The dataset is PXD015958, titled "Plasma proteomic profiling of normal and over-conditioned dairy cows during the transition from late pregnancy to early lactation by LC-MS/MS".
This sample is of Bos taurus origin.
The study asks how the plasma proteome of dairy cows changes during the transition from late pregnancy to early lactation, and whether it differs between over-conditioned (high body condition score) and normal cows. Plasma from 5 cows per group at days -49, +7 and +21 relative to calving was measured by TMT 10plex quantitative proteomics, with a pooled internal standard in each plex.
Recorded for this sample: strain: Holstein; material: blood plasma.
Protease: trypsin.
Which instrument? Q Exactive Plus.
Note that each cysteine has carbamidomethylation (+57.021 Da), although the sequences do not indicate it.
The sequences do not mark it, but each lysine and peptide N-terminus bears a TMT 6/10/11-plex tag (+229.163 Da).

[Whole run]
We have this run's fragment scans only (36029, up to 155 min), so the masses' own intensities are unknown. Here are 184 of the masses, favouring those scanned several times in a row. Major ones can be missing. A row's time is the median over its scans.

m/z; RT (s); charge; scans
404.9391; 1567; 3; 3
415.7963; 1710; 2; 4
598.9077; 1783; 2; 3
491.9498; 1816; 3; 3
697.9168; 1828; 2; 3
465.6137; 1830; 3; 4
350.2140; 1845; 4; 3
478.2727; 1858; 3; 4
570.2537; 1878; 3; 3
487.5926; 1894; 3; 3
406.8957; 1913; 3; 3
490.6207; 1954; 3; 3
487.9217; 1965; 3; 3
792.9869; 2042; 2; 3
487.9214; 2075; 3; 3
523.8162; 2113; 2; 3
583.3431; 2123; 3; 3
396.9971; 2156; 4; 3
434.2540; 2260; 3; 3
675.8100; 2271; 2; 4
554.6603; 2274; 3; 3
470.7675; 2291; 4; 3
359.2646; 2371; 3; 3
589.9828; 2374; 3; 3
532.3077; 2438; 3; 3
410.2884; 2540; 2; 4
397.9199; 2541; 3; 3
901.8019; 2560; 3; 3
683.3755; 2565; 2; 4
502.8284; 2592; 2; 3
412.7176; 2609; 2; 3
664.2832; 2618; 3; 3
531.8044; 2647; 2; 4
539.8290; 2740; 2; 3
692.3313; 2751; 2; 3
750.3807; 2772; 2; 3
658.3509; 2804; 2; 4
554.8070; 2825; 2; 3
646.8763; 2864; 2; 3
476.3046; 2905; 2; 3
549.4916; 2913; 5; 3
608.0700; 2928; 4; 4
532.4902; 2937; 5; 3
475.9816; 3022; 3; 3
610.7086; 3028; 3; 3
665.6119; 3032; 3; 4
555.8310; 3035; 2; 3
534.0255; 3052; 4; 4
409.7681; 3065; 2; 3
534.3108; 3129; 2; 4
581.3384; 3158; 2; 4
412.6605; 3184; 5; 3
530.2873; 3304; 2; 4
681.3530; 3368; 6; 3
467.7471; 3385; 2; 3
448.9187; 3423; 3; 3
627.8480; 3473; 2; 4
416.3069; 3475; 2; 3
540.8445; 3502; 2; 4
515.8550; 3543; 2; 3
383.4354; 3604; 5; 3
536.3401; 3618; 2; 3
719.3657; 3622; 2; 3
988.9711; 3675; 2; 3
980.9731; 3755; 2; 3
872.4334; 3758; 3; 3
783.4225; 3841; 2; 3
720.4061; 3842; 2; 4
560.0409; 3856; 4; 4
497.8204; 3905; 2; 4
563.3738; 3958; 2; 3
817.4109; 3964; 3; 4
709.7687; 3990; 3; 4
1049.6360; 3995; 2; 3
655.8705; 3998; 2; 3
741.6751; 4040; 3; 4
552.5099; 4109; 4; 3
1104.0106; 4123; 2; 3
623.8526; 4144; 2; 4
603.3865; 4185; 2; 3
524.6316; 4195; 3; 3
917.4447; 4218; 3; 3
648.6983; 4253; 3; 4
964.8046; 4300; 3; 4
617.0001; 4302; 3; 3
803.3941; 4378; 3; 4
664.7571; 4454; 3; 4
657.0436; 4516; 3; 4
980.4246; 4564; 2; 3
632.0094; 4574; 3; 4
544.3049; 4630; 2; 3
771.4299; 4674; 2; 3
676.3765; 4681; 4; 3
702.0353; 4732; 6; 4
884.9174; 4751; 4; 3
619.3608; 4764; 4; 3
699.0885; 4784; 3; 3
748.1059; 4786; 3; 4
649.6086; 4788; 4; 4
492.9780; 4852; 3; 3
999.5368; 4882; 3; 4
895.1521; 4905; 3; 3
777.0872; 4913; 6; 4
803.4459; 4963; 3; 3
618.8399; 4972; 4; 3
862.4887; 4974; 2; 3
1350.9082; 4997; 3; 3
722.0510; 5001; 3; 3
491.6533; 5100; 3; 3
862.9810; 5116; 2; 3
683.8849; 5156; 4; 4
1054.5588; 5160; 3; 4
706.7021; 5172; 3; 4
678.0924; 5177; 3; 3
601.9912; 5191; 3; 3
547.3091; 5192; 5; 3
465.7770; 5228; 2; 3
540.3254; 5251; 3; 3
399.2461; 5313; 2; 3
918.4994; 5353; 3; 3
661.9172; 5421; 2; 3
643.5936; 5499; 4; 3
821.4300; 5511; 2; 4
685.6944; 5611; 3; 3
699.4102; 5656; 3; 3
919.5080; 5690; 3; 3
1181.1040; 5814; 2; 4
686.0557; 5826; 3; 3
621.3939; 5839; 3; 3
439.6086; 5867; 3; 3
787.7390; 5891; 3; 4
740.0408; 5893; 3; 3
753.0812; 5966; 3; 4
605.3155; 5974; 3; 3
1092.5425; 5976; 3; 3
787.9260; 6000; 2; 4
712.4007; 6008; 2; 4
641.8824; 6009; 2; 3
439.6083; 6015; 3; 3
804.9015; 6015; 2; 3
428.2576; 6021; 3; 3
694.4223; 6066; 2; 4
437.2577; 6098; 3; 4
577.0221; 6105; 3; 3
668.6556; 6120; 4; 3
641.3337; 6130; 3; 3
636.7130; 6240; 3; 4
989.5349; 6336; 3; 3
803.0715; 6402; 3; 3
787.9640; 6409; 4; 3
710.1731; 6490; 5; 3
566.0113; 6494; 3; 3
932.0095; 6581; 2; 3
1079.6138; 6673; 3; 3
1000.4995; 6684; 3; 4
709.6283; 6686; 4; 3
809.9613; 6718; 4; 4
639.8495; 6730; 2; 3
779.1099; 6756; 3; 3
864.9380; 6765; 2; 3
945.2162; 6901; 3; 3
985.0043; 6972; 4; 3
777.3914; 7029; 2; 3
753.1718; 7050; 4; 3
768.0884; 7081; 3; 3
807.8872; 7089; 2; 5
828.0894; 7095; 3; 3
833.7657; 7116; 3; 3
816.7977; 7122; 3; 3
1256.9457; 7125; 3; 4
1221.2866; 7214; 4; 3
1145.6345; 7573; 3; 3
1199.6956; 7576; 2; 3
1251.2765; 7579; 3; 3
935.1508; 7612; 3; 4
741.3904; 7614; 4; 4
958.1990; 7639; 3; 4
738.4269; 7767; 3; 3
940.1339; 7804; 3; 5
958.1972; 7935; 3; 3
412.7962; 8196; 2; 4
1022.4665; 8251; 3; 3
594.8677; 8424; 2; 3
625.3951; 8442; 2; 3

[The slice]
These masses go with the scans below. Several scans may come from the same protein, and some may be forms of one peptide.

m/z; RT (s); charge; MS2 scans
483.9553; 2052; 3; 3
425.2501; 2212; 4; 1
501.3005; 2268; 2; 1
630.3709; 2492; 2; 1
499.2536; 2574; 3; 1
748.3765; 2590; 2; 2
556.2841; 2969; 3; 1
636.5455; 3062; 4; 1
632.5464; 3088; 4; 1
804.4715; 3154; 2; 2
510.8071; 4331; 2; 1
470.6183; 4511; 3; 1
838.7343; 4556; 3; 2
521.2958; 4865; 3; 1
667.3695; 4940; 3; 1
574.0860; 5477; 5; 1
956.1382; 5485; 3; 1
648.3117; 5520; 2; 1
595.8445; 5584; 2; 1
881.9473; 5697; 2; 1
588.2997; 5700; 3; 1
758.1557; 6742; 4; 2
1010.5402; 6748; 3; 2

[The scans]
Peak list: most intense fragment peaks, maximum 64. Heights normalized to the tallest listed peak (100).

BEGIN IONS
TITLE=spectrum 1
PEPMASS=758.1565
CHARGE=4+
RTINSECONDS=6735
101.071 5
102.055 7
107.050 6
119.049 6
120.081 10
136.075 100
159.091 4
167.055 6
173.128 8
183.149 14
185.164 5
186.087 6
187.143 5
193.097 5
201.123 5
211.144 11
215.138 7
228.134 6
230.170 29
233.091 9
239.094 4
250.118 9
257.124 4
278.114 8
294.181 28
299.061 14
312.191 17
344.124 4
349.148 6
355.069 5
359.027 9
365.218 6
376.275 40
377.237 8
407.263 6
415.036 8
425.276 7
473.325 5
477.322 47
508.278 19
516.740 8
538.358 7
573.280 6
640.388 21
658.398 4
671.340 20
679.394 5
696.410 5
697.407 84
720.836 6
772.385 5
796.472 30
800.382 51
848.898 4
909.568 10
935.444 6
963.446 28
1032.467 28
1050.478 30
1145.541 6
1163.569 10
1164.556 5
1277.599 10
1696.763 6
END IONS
Candidates:
1. FMYEYSINYGQAPLTLLVGYTK: 99%
Ions assigned: y1+ (376.275), y2+ (477.322), y3+ (640.388), y4+ (697.407), y5+ (796.472), b1+ (377.237), b2+ (508.278), b3+ (671.340), b4+ (800.382), b5+ (963.446), b6+ (1050.478), b7+ (1163.569), b8+ (1277.599), y4-H2O+ (679.394), b6-H2O+ (1032.467), b7-H2O+ (1145.541), a4+ (772.385), int. SI-CO (173.128), int. PL-CO (183.149), int. GQ (186.087), int. LT-CO (187.143), int. SI (201.123), int. PL (211.144), int. LT (215.138), int. IN (228.134), int. NY-CO (250.118), int. GQA (257.124), int. NY (278.114), int. PLT-H2O (294.181), int. PLT (312.191), int. YGQ (349.148), int. PLTL (425.276), int. PLTLL (538.358), imm Q (101.071), imm E (102.055), imm F (120.081), imm Y (136.075), tag ion (230.170)

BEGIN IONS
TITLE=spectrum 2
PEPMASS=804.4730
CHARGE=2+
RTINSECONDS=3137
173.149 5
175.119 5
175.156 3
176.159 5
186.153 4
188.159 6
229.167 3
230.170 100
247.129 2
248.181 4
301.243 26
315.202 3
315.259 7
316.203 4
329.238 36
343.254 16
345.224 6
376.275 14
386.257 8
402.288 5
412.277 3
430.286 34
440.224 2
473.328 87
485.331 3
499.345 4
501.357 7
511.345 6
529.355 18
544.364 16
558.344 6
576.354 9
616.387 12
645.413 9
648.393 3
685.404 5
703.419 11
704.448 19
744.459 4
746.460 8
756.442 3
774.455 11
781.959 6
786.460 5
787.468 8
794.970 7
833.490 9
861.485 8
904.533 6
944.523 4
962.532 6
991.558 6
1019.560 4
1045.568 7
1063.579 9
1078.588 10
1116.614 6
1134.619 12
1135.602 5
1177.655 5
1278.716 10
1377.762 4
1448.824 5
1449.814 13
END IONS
Candidates:
1. LSVLDLSCNK selected as M+1: 25%
Ions assigned: y1+ (376.275), y8+ (1177.655), b1+ (343.254), b2+ (430.286), b3+ (529.355), b2-H2O+ (412.277), b3-H2O+ (511.345), a1+ (315.259), a2+ (402.288), a3+ (501.357), tag ion (230.170)

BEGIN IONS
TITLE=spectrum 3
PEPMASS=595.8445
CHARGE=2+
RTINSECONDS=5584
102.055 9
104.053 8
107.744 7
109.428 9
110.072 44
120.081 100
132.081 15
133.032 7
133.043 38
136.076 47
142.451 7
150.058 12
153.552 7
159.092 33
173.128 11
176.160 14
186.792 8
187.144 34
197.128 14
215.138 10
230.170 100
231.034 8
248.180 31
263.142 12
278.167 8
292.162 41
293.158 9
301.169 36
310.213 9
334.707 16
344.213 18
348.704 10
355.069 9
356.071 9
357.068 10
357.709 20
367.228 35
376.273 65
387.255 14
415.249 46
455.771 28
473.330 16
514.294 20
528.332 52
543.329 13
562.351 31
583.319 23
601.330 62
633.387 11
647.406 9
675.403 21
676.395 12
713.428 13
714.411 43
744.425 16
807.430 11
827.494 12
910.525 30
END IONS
Candidates:
1. HFSLLTIM: 99%
Ions assigned: y1+ (150.058), y2+ (263.142), b1+ (367.228), b2+ (514.294), b3+ (601.330), b4+ (714.411), b4++ (357.709), b5+ (827.494), b3-H2O+ (583.319), b4-H2O++ (348.704), b6-H2O+ (910.525), b6-H2O++ (455.771), imm M (104.053), imm H (110.072), imm F (120.081), tag ion (230.170)

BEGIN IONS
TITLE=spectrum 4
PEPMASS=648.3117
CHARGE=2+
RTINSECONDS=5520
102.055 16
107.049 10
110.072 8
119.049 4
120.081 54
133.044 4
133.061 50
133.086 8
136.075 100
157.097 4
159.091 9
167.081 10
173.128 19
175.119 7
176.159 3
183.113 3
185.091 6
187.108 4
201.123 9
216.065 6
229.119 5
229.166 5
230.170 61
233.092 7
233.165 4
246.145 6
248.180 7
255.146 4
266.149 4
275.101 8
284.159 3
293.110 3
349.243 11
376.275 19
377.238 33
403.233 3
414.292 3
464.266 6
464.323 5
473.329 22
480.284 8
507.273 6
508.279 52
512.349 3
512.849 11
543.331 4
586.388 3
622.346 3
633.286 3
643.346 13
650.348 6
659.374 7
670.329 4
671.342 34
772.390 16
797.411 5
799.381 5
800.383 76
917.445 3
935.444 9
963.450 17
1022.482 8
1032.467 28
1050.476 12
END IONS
Relative to scan 1, this peptide measures about 1733.99 Da lighter. Recurring here: that scan's b1+, b2+, b3+, b4+, b5+ and b6+.
Candidates:
1. FMYEYSIN: 99%
Ions assigned: y1+ (133.061), y2+ (246.145), b1+ (377.238), b2+ (508.279), b3+ (671.342), b4+ (800.383), b5+ (963.450), b6+ (1050.476), y2-NH3+ (229.119), b6-H2O+ (1032.467), a1+ (349.243), a2+ (480.284), a3+ (643.346), a4+ (772.390), a6+ (1022.482), int. SI-CO (173.128), int. SI-H2O (183.113), int. SI (201.123), imm E (102.055), imm F (120.081), imm Y (136.075), tag ion (230.170)

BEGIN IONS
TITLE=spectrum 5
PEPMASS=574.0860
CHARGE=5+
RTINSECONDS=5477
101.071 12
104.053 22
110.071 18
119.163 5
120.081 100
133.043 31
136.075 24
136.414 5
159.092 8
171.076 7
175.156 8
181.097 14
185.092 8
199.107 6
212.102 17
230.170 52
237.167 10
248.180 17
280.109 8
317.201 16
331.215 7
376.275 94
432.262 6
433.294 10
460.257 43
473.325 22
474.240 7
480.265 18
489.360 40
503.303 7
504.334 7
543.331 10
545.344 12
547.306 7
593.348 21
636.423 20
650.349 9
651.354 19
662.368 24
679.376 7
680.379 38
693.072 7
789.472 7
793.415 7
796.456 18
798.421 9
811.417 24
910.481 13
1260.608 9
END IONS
Candidates:
1. SYLSMVGSCCTSPNPTVCFLK: 99%
Ions assigned: y1+ (376.275), y2+ (489.360), y3+ (636.423), y4+ (796.456), b1+ (317.201), b2+ (480.265), b3+ (593.348), b4+ (680.379), b5+ (811.417), b6+ (910.481), b4-H2O+ (662.368), b5-H2O+ (793.415), int. PT-H2O (181.097), int. SP (185.092), int. PT (199.107), int. PN (212.102), imm M (104.053), imm F (120.081), imm C(cam) (133.043), imm Y (136.075), tag ion (230.170)

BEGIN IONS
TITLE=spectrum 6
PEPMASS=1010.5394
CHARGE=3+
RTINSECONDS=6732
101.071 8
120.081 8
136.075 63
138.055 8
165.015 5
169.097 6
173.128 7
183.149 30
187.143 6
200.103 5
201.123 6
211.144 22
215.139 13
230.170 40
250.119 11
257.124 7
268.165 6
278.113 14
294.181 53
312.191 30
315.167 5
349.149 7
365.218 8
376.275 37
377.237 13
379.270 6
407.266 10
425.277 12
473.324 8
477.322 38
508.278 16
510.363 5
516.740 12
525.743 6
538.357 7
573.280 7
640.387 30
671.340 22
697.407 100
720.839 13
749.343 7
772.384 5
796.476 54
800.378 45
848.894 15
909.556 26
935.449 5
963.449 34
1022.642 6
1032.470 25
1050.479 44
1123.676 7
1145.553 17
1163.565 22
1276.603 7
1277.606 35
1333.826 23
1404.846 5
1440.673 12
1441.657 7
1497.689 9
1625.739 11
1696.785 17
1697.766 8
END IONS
Same neutral mass as scan 1, in a different charge state and at about the same time. The peaks in common include that scan's b6+, b7+, b8+, y1+, y2+, y3+, y4+ and y5+.
Candidates:
1. FMYEYSINYGQAPLTLLVGYTK: 99%
Ions assigned: y1+ (376.275), y2+ (477.322), y3+ (640.387), y4+ (697.407), y5+ (796.476), y6+ (909.556), y7+ (1022.642), y10+ (1333.826), b1+ (377.237), b2+ (508.278), b3+ (671.340), b4+ (800.378), b5+ (963.449), b6+ (1050.479), b7+ (1163.565), b8+ (1277.606), b9+ (1440.673), b10+ (1497.689), b11+ (1625.739), b12+ (1696.785), b6-H2O+ (1032.470), b7-H2O+ (1145.553), a4+ (772.384), a5+ (935.449), int. AP (169.097), int. SI-CO (173.128), int. PL-CO (183.149), int. LT-CO (187.143), int. QA (200.103), int. SI (201.123), int. PL (211.144), int. LT (215.139), int. NY-CO (250.119), int. GQA (257.124), int. NY (278.113), int. PLT-H2O (294.181), int. PLT (312.191), int. SIN (315.167), int. YGQ (349.149), int. PLTL (425.277), int. PLTLL (538.357), imm Q (101.071), imm F (120.081), imm Y (136.075), tag ion (230.170)

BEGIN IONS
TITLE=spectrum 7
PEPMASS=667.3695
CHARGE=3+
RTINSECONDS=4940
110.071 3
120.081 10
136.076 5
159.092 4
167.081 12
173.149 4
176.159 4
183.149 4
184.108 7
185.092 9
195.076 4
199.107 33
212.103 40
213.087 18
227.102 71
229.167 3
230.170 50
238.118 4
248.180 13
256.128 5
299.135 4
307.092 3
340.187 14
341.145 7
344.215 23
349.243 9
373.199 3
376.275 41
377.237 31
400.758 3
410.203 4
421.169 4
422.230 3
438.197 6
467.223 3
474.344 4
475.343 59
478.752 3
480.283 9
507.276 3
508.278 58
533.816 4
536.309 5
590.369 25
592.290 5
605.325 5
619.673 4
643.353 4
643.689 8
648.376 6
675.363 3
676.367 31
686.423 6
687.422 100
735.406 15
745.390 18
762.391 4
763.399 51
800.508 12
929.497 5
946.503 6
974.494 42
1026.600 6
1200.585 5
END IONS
Candidates:
1. FMPASPNPELPDVK: 99%
Ions assigned: y1+ (376.275), y2+ (475.343), y3+ (590.369), y4+ (687.422), y4++ (344.215), y5+ (800.508), y5++ (400.758), y7+ (1026.600), b1+ (377.237), b2+ (508.278), b3+ (605.325), b4+ (676.367), b5+ (763.399), b7+ (974.494), b9+ (1200.585), b5-H2O+ (745.390), a1+ (349.243), a2+ (480.283), a4+ (648.376), a5+ (735.406), a7+ (946.503), int. SP-H2O (167.081), int. PN-CO (184.108), int. SP (185.092), int. PE-CO (199.107), int. PN (212.103), int. PD (213.087), int. PE (227.102), int. PAS-H2O (238.118), int. PAS (256.128), int. SPN (299.135), int. PEL (340.187), int. NPE (341.145), int. PNPE (438.197), int. PASPN (467.223), imm F (120.081), tag ion (230.170)

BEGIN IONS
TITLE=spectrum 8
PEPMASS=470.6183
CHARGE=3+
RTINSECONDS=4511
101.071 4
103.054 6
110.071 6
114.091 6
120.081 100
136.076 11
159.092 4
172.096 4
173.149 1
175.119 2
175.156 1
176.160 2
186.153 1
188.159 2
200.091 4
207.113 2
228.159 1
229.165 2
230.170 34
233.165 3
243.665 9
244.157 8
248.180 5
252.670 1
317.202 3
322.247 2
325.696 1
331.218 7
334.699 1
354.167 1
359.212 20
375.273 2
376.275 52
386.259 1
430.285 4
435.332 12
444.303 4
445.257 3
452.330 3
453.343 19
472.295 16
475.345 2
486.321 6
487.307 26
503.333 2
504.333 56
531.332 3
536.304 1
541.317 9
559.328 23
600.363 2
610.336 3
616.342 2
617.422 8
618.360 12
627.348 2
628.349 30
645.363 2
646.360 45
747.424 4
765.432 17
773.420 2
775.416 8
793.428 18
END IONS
Candidates:
1. ELSSFIQK: 99%
Ions assigned: y1+ (376.275), y2+ (504.333), y2++ (252.670), y3+ (617.422), b1+ (359.212), b2+ (472.295), b3+ (559.328), b4+ (646.360), b5+ (793.428), y2-H2O+ (486.321), y2-NH3+ (487.307), y2-NH3++ (244.157), b3-H2O+ (541.317), b4-H2O+ (628.349), b5-H2O+ (775.416), a1+ (331.218), a2+ (444.303), a3+ (531.332), a4+ (618.360), a5+ (765.432), imm Q (101.071), imm F (120.081), tag ion (230.170)

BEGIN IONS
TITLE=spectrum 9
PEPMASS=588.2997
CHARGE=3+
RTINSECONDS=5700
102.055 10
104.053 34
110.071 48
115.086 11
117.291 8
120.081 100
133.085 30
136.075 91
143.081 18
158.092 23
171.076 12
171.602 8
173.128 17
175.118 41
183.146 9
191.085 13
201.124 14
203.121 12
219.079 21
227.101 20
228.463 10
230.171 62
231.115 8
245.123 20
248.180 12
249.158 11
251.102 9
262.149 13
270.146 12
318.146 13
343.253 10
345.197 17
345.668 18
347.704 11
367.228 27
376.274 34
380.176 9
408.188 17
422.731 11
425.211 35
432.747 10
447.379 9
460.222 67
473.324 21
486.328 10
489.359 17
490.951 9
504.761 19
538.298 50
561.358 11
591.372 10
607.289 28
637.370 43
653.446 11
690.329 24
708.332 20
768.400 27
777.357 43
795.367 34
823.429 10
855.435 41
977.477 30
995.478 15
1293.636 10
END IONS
Candidates:
1. DDFTSLSMVLYSR: 99%
Ions assigned: y1+ (175.118), y2+ (262.149), y3+ (425.211), y4+ (538.298), y5+ (637.370), y6+ (768.400), y7+ (855.435), b1+ (345.197), b2+ (460.222), b3+ (607.289), b4+ (708.332), b5+ (795.367), b7+ (995.478), y1-NH3+ (158.092), y2-NH3+ (245.123), y3-NH3+ (408.188), b4-H2O+ (690.329), b5-H2O+ (777.357), b7-H2O+ (977.477), int. SL-CO (173.128), int. SM-CO (191.085), int. SL (201.124), int. MV-CO (203.121), int. SM (219.079), int. MV (231.115), int. YS (251.102), int. SMV (318.146), imm M (104.053), imm F (120.081), imm Y (136.075), tag ion (230.171)

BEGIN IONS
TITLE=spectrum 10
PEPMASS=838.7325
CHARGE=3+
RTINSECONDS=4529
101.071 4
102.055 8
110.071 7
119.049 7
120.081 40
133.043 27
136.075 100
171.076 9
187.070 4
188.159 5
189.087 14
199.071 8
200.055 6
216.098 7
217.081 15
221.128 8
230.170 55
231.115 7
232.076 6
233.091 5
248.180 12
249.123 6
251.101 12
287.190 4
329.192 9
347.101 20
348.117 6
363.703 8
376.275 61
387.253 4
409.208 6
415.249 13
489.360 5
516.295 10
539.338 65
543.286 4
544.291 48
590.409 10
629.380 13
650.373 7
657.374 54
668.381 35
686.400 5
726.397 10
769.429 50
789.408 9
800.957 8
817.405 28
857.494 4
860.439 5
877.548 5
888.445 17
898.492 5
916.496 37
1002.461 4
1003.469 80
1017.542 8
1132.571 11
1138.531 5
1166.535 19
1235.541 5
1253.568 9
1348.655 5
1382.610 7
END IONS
Candidates:
1. GQELCADYSEN(+0.98)TFTEYK: 85%
2. GQELCADYSENTFTEYK selected as M+1: 15%
The 1 Da shift has two readings: isotope or deamidation.
Ions assigned, taking the likeliest candidate: y1+ (376.275), y2+ (539.338), y3+ (668.381), y4+ (769.429), y5+ (916.496), y6+ (1017.542), y7+ (1132.571), y9+ (1348.655), b1+ (287.190), b2+ (415.249), b3+ (544.291), b4+ (657.374), b5+ (817.405), b6+ (888.445), b7+ (1003.469), b8+ (1166.535), b9+ (1253.568), b10+ (1382.610), y3-H2O+ (650.373), y5-H2O+ (898.492), a2+ (387.253), a3+ (516.295), a4+ (629.380), a5+ (789.408), a8+ (1138.531), int. AD (187.070), int. SE-CO (189.087), int. SE-H2O (199.071), int. SE (217.081), int. TF-CO (221.128), int. CA (232.076), int. YS-H2O (233.091), int. TF (249.123), int. YS (251.101), int. CAD (347.101), imm Q (101.071), imm E (102.055), imm F (120.081), imm C(cam) (133.043), imm Y (136.075), tag ion (230.170)

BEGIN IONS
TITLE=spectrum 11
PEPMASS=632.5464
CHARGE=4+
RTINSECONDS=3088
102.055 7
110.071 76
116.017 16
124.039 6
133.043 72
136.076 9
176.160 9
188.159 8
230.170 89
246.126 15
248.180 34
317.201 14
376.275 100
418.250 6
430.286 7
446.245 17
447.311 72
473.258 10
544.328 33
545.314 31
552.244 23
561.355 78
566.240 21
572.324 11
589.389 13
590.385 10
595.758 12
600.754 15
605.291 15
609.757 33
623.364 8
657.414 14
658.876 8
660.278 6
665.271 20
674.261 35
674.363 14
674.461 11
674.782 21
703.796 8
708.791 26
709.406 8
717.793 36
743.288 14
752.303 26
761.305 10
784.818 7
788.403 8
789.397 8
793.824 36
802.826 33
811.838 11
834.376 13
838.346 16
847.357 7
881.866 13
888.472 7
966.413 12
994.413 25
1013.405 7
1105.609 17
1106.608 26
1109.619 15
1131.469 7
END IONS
Candidates:
1. SLDECCHSESSTACLNAK: 99%
Ions assigned: y1+ (376.275), y2+ (447.311), y3+ (561.355), b1+ (317.201), b2+ (430.286), b3+ (545.314), b5+ (834.376), b6+ (994.413), b7+ (1131.469), b7++ (566.240), b8++ (609.757), b10++ (717.793), b11++ (761.305), b12++ (811.838), b13++ (847.357), y3-NH3+ (544.328), y4-NH3+ (657.414), y6-NH3+ (888.472), b8-H2O++ (600.754), b9-H2O++ (665.271), b10-H2O++ (708.791), b11-H2O++ (752.303), b12-H2O++ (802.826), b13-H2O++ (838.346), imm E (102.055), imm H (110.071), imm C(cam) (133.043), tag ion (230.170)

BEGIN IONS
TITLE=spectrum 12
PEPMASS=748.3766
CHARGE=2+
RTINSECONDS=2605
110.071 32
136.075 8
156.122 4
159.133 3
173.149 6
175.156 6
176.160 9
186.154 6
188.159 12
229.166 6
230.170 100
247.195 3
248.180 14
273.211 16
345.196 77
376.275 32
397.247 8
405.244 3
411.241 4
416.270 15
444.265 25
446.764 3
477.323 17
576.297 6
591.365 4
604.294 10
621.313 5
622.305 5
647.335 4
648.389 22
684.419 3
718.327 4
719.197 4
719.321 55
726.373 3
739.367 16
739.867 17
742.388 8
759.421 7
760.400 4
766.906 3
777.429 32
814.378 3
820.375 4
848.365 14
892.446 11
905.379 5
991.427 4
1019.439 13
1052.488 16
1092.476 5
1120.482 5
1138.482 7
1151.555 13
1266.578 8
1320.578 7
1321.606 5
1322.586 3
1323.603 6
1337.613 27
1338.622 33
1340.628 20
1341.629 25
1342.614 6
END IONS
Candidates:
1. DVCDEGNTK: 99%
Ions assigned: y1+ (376.275), y2+ (477.323), y3+ (591.365), y4+ (648.389), y5+ (777.429), y7+ (1052.488), y8+ (1151.555), b1+ (345.196), b2+ (444.265), b3+ (604.294), b4+ (719.321), b5+ (848.365), b6+ (905.379), b8+ (1120.482), y5-H2O+ (759.421), y5-NH3+ (760.400), a2+ (416.270), a3+ (576.297), a5+ (820.375), a8+ (1092.476), prec-H2O++ (739.367), prec-NH3++ (739.867), tag ion (230.170)

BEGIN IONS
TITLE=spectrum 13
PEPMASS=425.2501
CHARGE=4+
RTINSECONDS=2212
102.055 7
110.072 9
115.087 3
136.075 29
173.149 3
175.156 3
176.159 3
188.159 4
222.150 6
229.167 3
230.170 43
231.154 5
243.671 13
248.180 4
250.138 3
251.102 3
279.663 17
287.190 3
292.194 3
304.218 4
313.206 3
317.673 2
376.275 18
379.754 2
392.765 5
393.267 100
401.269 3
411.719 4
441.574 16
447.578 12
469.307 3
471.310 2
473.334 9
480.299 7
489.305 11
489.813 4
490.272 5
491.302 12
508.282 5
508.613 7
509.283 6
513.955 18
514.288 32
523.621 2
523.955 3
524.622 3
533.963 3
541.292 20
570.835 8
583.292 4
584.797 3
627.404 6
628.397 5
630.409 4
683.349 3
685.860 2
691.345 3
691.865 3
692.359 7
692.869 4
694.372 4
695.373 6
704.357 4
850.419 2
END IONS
Candidates:
1. GRDYEKDK: 99%
Ions assigned: y1+ (376.275), y2+ (491.302), y4++ (489.305), y5++ (570.835), b1+ (287.190), b2++ (222.150), b3++ (279.663), b5+ (850.419), b7+++ (441.574), y4-H2O++ (480.299), b3-NH3+ (541.292), b4-NH3+ (704.357), imm E (102.055), imm Y (136.075), tag ion (230.170)

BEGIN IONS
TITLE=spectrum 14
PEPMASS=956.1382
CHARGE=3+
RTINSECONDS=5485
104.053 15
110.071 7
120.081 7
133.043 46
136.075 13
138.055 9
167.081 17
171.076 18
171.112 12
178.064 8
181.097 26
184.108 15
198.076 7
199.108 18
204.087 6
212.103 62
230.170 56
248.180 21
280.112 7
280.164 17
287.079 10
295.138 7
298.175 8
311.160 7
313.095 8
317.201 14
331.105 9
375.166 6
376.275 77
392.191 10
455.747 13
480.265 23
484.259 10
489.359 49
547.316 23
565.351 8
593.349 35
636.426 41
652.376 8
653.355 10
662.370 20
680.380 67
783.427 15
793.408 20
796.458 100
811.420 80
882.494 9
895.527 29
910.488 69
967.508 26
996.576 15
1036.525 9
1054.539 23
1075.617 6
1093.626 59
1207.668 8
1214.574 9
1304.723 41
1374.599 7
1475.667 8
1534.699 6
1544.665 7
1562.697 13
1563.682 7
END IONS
The same neutral mass as scan 5, in a different charge state and at about the same time. Recurring here: scan 5's b3+, b4+, b5+, b6+, y1+, y2+, y3+ and y4+.
Candidates:
1. SYLSMVGSCCTSPNPTVCFLK: 99%
Ions assigned: y1+ (376.275), y2+ (489.359), y3+ (636.426), y4+ (796.458), y5+ (895.527), y6+ (996.576), y7+ (1093.626), y7++ (547.316), y8+ (1207.668), y9+ (1304.723), b1+ (317.201), b2+ (480.265), b3+ (593.349), b4+ (680.380), b5+ (811.420), b6+ (910.488), b7+ (967.508), b8+ (1054.539), b9+ (1214.574), b10+ (1374.599), y7-H2O+ (1075.617), b4-H2O+ (662.370), b5-H2O+ (793.408), b8-H2O+ (1036.525), b12-H2O+ (1544.665), a3+ (565.351), a5+ (783.427), a6+ (882.494), int. PT-CO (171.112), int. PT-H2O (181.097), int. PN-CO (184.108), int. PT (199.108), int. PN (212.103), int. PTV-H2O (280.164), int. PTV (298.175), int. SMVG (375.166), imm M (104.053), imm F (120.081), imm C(cam) (133.043), imm Y (136.075), tag ion (230.170)

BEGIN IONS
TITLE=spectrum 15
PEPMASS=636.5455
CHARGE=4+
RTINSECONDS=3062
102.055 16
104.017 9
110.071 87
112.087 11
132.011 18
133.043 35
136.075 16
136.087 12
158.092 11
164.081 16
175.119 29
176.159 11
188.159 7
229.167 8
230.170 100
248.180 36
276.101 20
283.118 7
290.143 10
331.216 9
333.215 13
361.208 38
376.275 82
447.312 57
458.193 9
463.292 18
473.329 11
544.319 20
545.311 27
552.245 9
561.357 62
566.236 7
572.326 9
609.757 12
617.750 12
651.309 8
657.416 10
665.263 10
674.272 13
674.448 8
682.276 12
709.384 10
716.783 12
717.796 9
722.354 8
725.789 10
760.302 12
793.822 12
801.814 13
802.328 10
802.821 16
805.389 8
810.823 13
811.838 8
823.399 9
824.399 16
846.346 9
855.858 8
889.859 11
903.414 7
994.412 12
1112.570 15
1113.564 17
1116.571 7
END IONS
Candidates: no reliable match

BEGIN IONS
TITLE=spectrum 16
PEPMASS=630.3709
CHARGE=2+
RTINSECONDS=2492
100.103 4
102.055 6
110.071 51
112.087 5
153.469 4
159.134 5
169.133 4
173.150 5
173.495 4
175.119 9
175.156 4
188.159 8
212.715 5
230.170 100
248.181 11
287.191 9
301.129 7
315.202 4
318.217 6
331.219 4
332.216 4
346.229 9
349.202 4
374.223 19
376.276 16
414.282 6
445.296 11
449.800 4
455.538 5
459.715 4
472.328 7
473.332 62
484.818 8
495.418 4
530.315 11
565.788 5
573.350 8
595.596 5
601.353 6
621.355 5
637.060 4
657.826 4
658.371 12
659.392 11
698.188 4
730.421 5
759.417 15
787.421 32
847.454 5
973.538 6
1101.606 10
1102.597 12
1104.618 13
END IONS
Candidates:
1. GSVGAGEPK: 99%
Ions assigned: y1+ (376.276), y2+ (473.332), y4+ (659.392), y5+ (730.421), y8+ (973.538), b1+ (287.191), b2+ (374.223), b4+ (530.315), b5+ (601.353), b6+ (658.371), b7+ (787.421), a2+ (346.229), a3+ (445.296), a7+ (759.417), prec-H2O++ (621.355), imm E (102.055), tag ion (230.170)

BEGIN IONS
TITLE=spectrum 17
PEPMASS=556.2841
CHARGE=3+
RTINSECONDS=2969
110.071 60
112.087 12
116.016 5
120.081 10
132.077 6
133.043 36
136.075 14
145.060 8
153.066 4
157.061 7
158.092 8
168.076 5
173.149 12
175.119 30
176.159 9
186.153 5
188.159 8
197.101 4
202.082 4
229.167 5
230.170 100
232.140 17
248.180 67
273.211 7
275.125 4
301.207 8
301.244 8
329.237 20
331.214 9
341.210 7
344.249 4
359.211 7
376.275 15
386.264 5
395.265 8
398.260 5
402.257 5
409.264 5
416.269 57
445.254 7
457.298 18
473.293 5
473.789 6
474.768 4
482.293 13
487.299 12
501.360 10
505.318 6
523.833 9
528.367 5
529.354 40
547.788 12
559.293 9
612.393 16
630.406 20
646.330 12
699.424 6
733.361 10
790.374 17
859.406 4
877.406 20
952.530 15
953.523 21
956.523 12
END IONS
Candidates:
1. VSITCSGSSNNVGR: 75%
Ions assigned: y1+ (175.119), y2+ (232.140), y3+ (331.214), y4+ (445.254), y5+ (559.293), y6+ (646.330), y7+ (733.361), y8+ (790.374), y9+ (877.406), b1+ (329.237), b2+ (416.269), b3+ (529.354), b4+ (630.406), y1-NH3+ (158.092), y9-H2O+ (859.406), b2-H2O+ (398.260), b4-H2O+ (612.393), a1+ (301.244), a3+ (501.360), imm R-NH3 (112.087), imm C(cam) (133.043), tag ion (230.170)

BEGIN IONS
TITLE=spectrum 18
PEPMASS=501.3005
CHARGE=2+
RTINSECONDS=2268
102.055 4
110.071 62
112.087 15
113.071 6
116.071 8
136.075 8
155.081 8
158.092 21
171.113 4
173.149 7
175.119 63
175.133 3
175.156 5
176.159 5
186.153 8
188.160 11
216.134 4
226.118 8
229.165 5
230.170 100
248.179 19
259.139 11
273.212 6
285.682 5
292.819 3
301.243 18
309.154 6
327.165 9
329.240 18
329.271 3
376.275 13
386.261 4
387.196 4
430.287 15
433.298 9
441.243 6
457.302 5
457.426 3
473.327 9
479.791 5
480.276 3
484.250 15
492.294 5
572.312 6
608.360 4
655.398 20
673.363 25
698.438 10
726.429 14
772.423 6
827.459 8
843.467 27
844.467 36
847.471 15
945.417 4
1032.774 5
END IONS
Candidates:
1. VTAPGATR: 70%
Ions assigned: y1+ (175.119), y6+ (572.312), y7+ (673.363), b1+ (329.240), b2+ (430.287), b5+ (655.398), b6+ (726.429), y1-NH3+ (158.092), y2-NH3+ (259.139), y4-NH3+ (387.196), y5-NH3+ (484.250), a1+ (301.243), a3+ (473.327), a6+ (698.438), prec-H2O++ (492.294), int. APG (226.118), int. TAPG (327.165), imm R-NH3 (112.087), tag ion (230.170)

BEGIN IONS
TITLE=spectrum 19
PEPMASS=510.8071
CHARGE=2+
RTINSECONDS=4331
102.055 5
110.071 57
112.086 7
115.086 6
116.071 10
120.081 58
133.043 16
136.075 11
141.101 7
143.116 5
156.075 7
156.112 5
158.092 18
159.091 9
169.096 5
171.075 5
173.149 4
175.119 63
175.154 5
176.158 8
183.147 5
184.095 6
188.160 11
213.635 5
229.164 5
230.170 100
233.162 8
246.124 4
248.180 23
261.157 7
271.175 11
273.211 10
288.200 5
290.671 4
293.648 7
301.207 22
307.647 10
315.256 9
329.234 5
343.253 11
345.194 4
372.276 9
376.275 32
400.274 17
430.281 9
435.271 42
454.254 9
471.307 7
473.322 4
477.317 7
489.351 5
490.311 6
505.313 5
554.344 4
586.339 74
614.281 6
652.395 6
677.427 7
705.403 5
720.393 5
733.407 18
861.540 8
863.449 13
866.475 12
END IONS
Candidates:
1. AVADFLR: 99%
Ions assigned: y1+ (175.119), y2+ (288.200), y3+ (435.271), b1+ (301.207), b2+ (400.274), b3+ (471.307), b4+ (586.339), b5+ (733.407), y1-NH3+ (158.092), y2-NH3+ (271.175), a1+ (273.211), a2+ (372.276), int. FL-CO (233.162), int. FL (261.157), imm R-NH3 (112.086), imm F (120.081), tag ion (230.170)

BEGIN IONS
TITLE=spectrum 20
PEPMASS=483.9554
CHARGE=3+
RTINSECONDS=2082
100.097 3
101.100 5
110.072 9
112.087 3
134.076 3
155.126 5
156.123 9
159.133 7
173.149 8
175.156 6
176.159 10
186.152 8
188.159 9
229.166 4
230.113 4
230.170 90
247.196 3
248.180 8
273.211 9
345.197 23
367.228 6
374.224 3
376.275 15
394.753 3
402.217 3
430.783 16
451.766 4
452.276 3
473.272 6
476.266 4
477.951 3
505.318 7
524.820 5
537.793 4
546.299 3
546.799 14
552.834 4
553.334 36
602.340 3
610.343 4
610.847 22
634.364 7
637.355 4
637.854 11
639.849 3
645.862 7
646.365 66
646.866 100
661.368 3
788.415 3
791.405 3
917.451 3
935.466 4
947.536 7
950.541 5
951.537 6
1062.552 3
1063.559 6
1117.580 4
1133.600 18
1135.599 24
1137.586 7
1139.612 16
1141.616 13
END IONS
Candidates:
1. DGEKGEK: 80%
Ions assigned: y1+ (376.275), y2+ (505.318), y5++ (524.820), y6++ (553.334), b1+ (345.197), b2+ (402.217), b5++ (473.272), b6++ (537.793), a2+ (374.224), prec-H2O+++ (477.951), tag ion (230.170)

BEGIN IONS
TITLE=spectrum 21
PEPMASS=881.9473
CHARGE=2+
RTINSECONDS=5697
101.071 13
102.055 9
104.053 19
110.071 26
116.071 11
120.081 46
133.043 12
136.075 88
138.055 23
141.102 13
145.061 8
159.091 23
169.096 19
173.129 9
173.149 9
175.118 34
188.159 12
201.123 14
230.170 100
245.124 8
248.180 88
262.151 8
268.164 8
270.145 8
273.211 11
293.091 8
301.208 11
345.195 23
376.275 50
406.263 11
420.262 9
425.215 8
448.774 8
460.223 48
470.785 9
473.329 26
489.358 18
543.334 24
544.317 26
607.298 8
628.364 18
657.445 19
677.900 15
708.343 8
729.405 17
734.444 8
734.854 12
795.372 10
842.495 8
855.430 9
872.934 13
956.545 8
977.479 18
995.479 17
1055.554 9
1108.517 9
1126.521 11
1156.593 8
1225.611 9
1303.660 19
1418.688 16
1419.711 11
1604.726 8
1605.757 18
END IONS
The same neutral mass as scan 9, at another charge and at about the same time. The peaks in common include scan 9's b3+, b4+, b5+, b7+, y1+, y2+, y3+ and y7+.
Candidates:
1. DDFTSLSMVLYSR: 99%
Ions assigned: y1+ (175.118), y2+ (262.151), y3+ (425.215), y7+ (855.430), y9+ (1055.554), y10+ (1156.593), y11+ (1303.660), y12+ (1418.688), b1+ (345.195), b2+ (460.223), b3+ (607.298), b4+ (708.343), b5+ (795.372), b7+ (995.479), b8+ (1126.521), b9+ (1225.611), y2-NH3+ (245.124), b7-H2O+ (977.479), b8-H2O+ (1108.517), prec-H2O++ (872.934), imm M (104.053), imm F (120.081), imm Y (136.075), tag ion (230.170)

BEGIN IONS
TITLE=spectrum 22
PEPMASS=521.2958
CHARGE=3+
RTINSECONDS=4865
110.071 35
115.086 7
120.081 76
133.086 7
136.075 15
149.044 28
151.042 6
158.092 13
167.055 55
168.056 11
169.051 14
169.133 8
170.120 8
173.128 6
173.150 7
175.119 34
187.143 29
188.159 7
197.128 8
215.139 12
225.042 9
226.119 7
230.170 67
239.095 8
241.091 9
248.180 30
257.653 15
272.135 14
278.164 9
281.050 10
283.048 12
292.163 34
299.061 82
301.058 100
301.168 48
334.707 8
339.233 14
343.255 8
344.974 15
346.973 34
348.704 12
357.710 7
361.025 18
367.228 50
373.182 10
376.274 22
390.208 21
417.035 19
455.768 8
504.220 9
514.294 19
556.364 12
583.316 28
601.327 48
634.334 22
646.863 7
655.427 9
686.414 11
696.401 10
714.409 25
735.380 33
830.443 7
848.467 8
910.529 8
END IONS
Compared with scan 3, this peptide measures about 371.19 Da heavier. Recurring here: that scan's b1+, b2+, b3+, b4+ and b4++. Shifted by that mass: that scan's y2+ to 634.334 (y5+ here).
Candidates:
1. HFSLLTIMTNR: 99%
Ions assigned: y1+ (175.119), y3+ (390.208), y5+ (634.334), y6+ (735.380), y7+ (848.467), b1+ (367.228), b2+ (514.294), b2++ (257.653), b3+ (601.327), b3++ (301.168), b4+ (714.409), b4++ (357.710), y1-NH3+ (158.092), y2-NH3+ (272.135), y3-NH3+ (373.182), y4-NH3+ (504.220), b3-H2O+ (583.316), b3-H2O++ (292.163), b4-H2O+ (696.401), b4-H2O++ (348.704), b6-H2O+ (910.529), b6-H2O++ (455.768), a1+ (339.233), a4+ (686.414), int. LT-CO (187.143), int. LT-H2O (197.128), int. LT (215.139), imm H (110.071), imm F (120.081), tag ion (230.170)

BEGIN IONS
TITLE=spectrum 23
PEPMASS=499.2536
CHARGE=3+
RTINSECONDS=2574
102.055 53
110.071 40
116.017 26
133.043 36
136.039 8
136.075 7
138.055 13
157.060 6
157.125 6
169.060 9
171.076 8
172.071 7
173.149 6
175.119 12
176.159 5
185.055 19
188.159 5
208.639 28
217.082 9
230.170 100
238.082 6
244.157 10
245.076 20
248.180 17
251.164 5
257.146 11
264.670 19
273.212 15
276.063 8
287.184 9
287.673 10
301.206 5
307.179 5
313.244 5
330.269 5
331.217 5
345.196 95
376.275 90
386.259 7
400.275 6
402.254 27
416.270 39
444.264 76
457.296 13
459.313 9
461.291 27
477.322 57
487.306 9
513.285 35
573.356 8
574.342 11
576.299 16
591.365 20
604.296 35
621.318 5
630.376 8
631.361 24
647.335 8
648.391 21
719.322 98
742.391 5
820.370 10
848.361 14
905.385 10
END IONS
The same neutral mass as scan 12, in a different charge state. Shared peaks include scan 12's b3+, b4+, b5+, b6+, y1+, y2+, y3+ and y4+.
Candidates:
1. DVCDEGNTK: 99%
Ions assigned: y1+ (376.275), y2+ (477.322), y3+ (591.365), y4+ (648.391), b1+ (345.196), b2+ (444.264), b3+ (604.296), b4+ (719.322), b5+ (848.361), b6+ (905.385), y2-H2O+ (459.313), y3-H2O+ (573.356), y3-NH3+ (574.342), y3-H2O++ (287.184), y3-NH3++ (287.673), y4-H2O+ (630.376), y4-NH3+ (631.361), a2+ (416.270), a3+ (576.299), a5+ (820.370), int. GN (172.071), int. DE-CO (217.082), int. DE (245.076), int. CD (276.063), imm E (102.055), imm C(cam) (133.043), tag ion (230.170)

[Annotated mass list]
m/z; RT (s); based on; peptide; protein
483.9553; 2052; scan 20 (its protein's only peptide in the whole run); DGEKGEK (uncertain); COL4A1, if the peptide is right (rests on one peptide)
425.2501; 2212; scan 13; GRDYEKDK; GC
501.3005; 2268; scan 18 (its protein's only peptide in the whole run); VTAPGATR (uncertain); CD14, if the peptide is right (rests on one peptide)
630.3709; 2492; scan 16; GSVGAGEPK; TTR
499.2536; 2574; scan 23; DVCDEGNTK; GC
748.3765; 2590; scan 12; DVCDEGNTK; GC
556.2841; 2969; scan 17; VSITCSGSSNNVGR (uncertain); -
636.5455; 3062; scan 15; not assigned; -
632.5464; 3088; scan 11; SLDECCHSESSTACLNAK; GC
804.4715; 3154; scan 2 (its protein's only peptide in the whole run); LSVLDLSCNK selected as M+1 (only a guess); CD14, if the peptide is right (rests on one peptide)
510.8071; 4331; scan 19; AVADFLR; CPB2 (or a close relative)
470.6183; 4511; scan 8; ELSSFIQK; GC
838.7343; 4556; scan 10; GQELCADYSEN(+0.98)TFTEYK; GC
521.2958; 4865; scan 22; HFSLLTIMTNR; GC
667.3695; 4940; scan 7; FMPASPNPELPDVK; GC
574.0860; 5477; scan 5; SYLSMVGSCCTSPNPTVCFLK; GC
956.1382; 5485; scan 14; SYLSMVGSCCTSPNPTVCFLK; GC
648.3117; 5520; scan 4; FMYEYSIN; GC
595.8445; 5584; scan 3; HFSLLTIM; GC
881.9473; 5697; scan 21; DDFTSLSMVLYSR; a variant or close relative of GC
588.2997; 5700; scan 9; DDFTSLSMVLYSR; a variant or close relative of GC
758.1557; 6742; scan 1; FMYEYSINYGQAPLTLLVGYTK; GC
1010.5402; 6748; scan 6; FMYEYSINYGQAPLTLLVGYTK; GC

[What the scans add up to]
- Scans 1, 3, 4, 5, 6, 7, 8, 9, 10, 11, 12, 13, 14, 21, 22 and 23: 12 peptides of Vitamin D-binding protein (GC, Q3MHN5) or of its close relatives.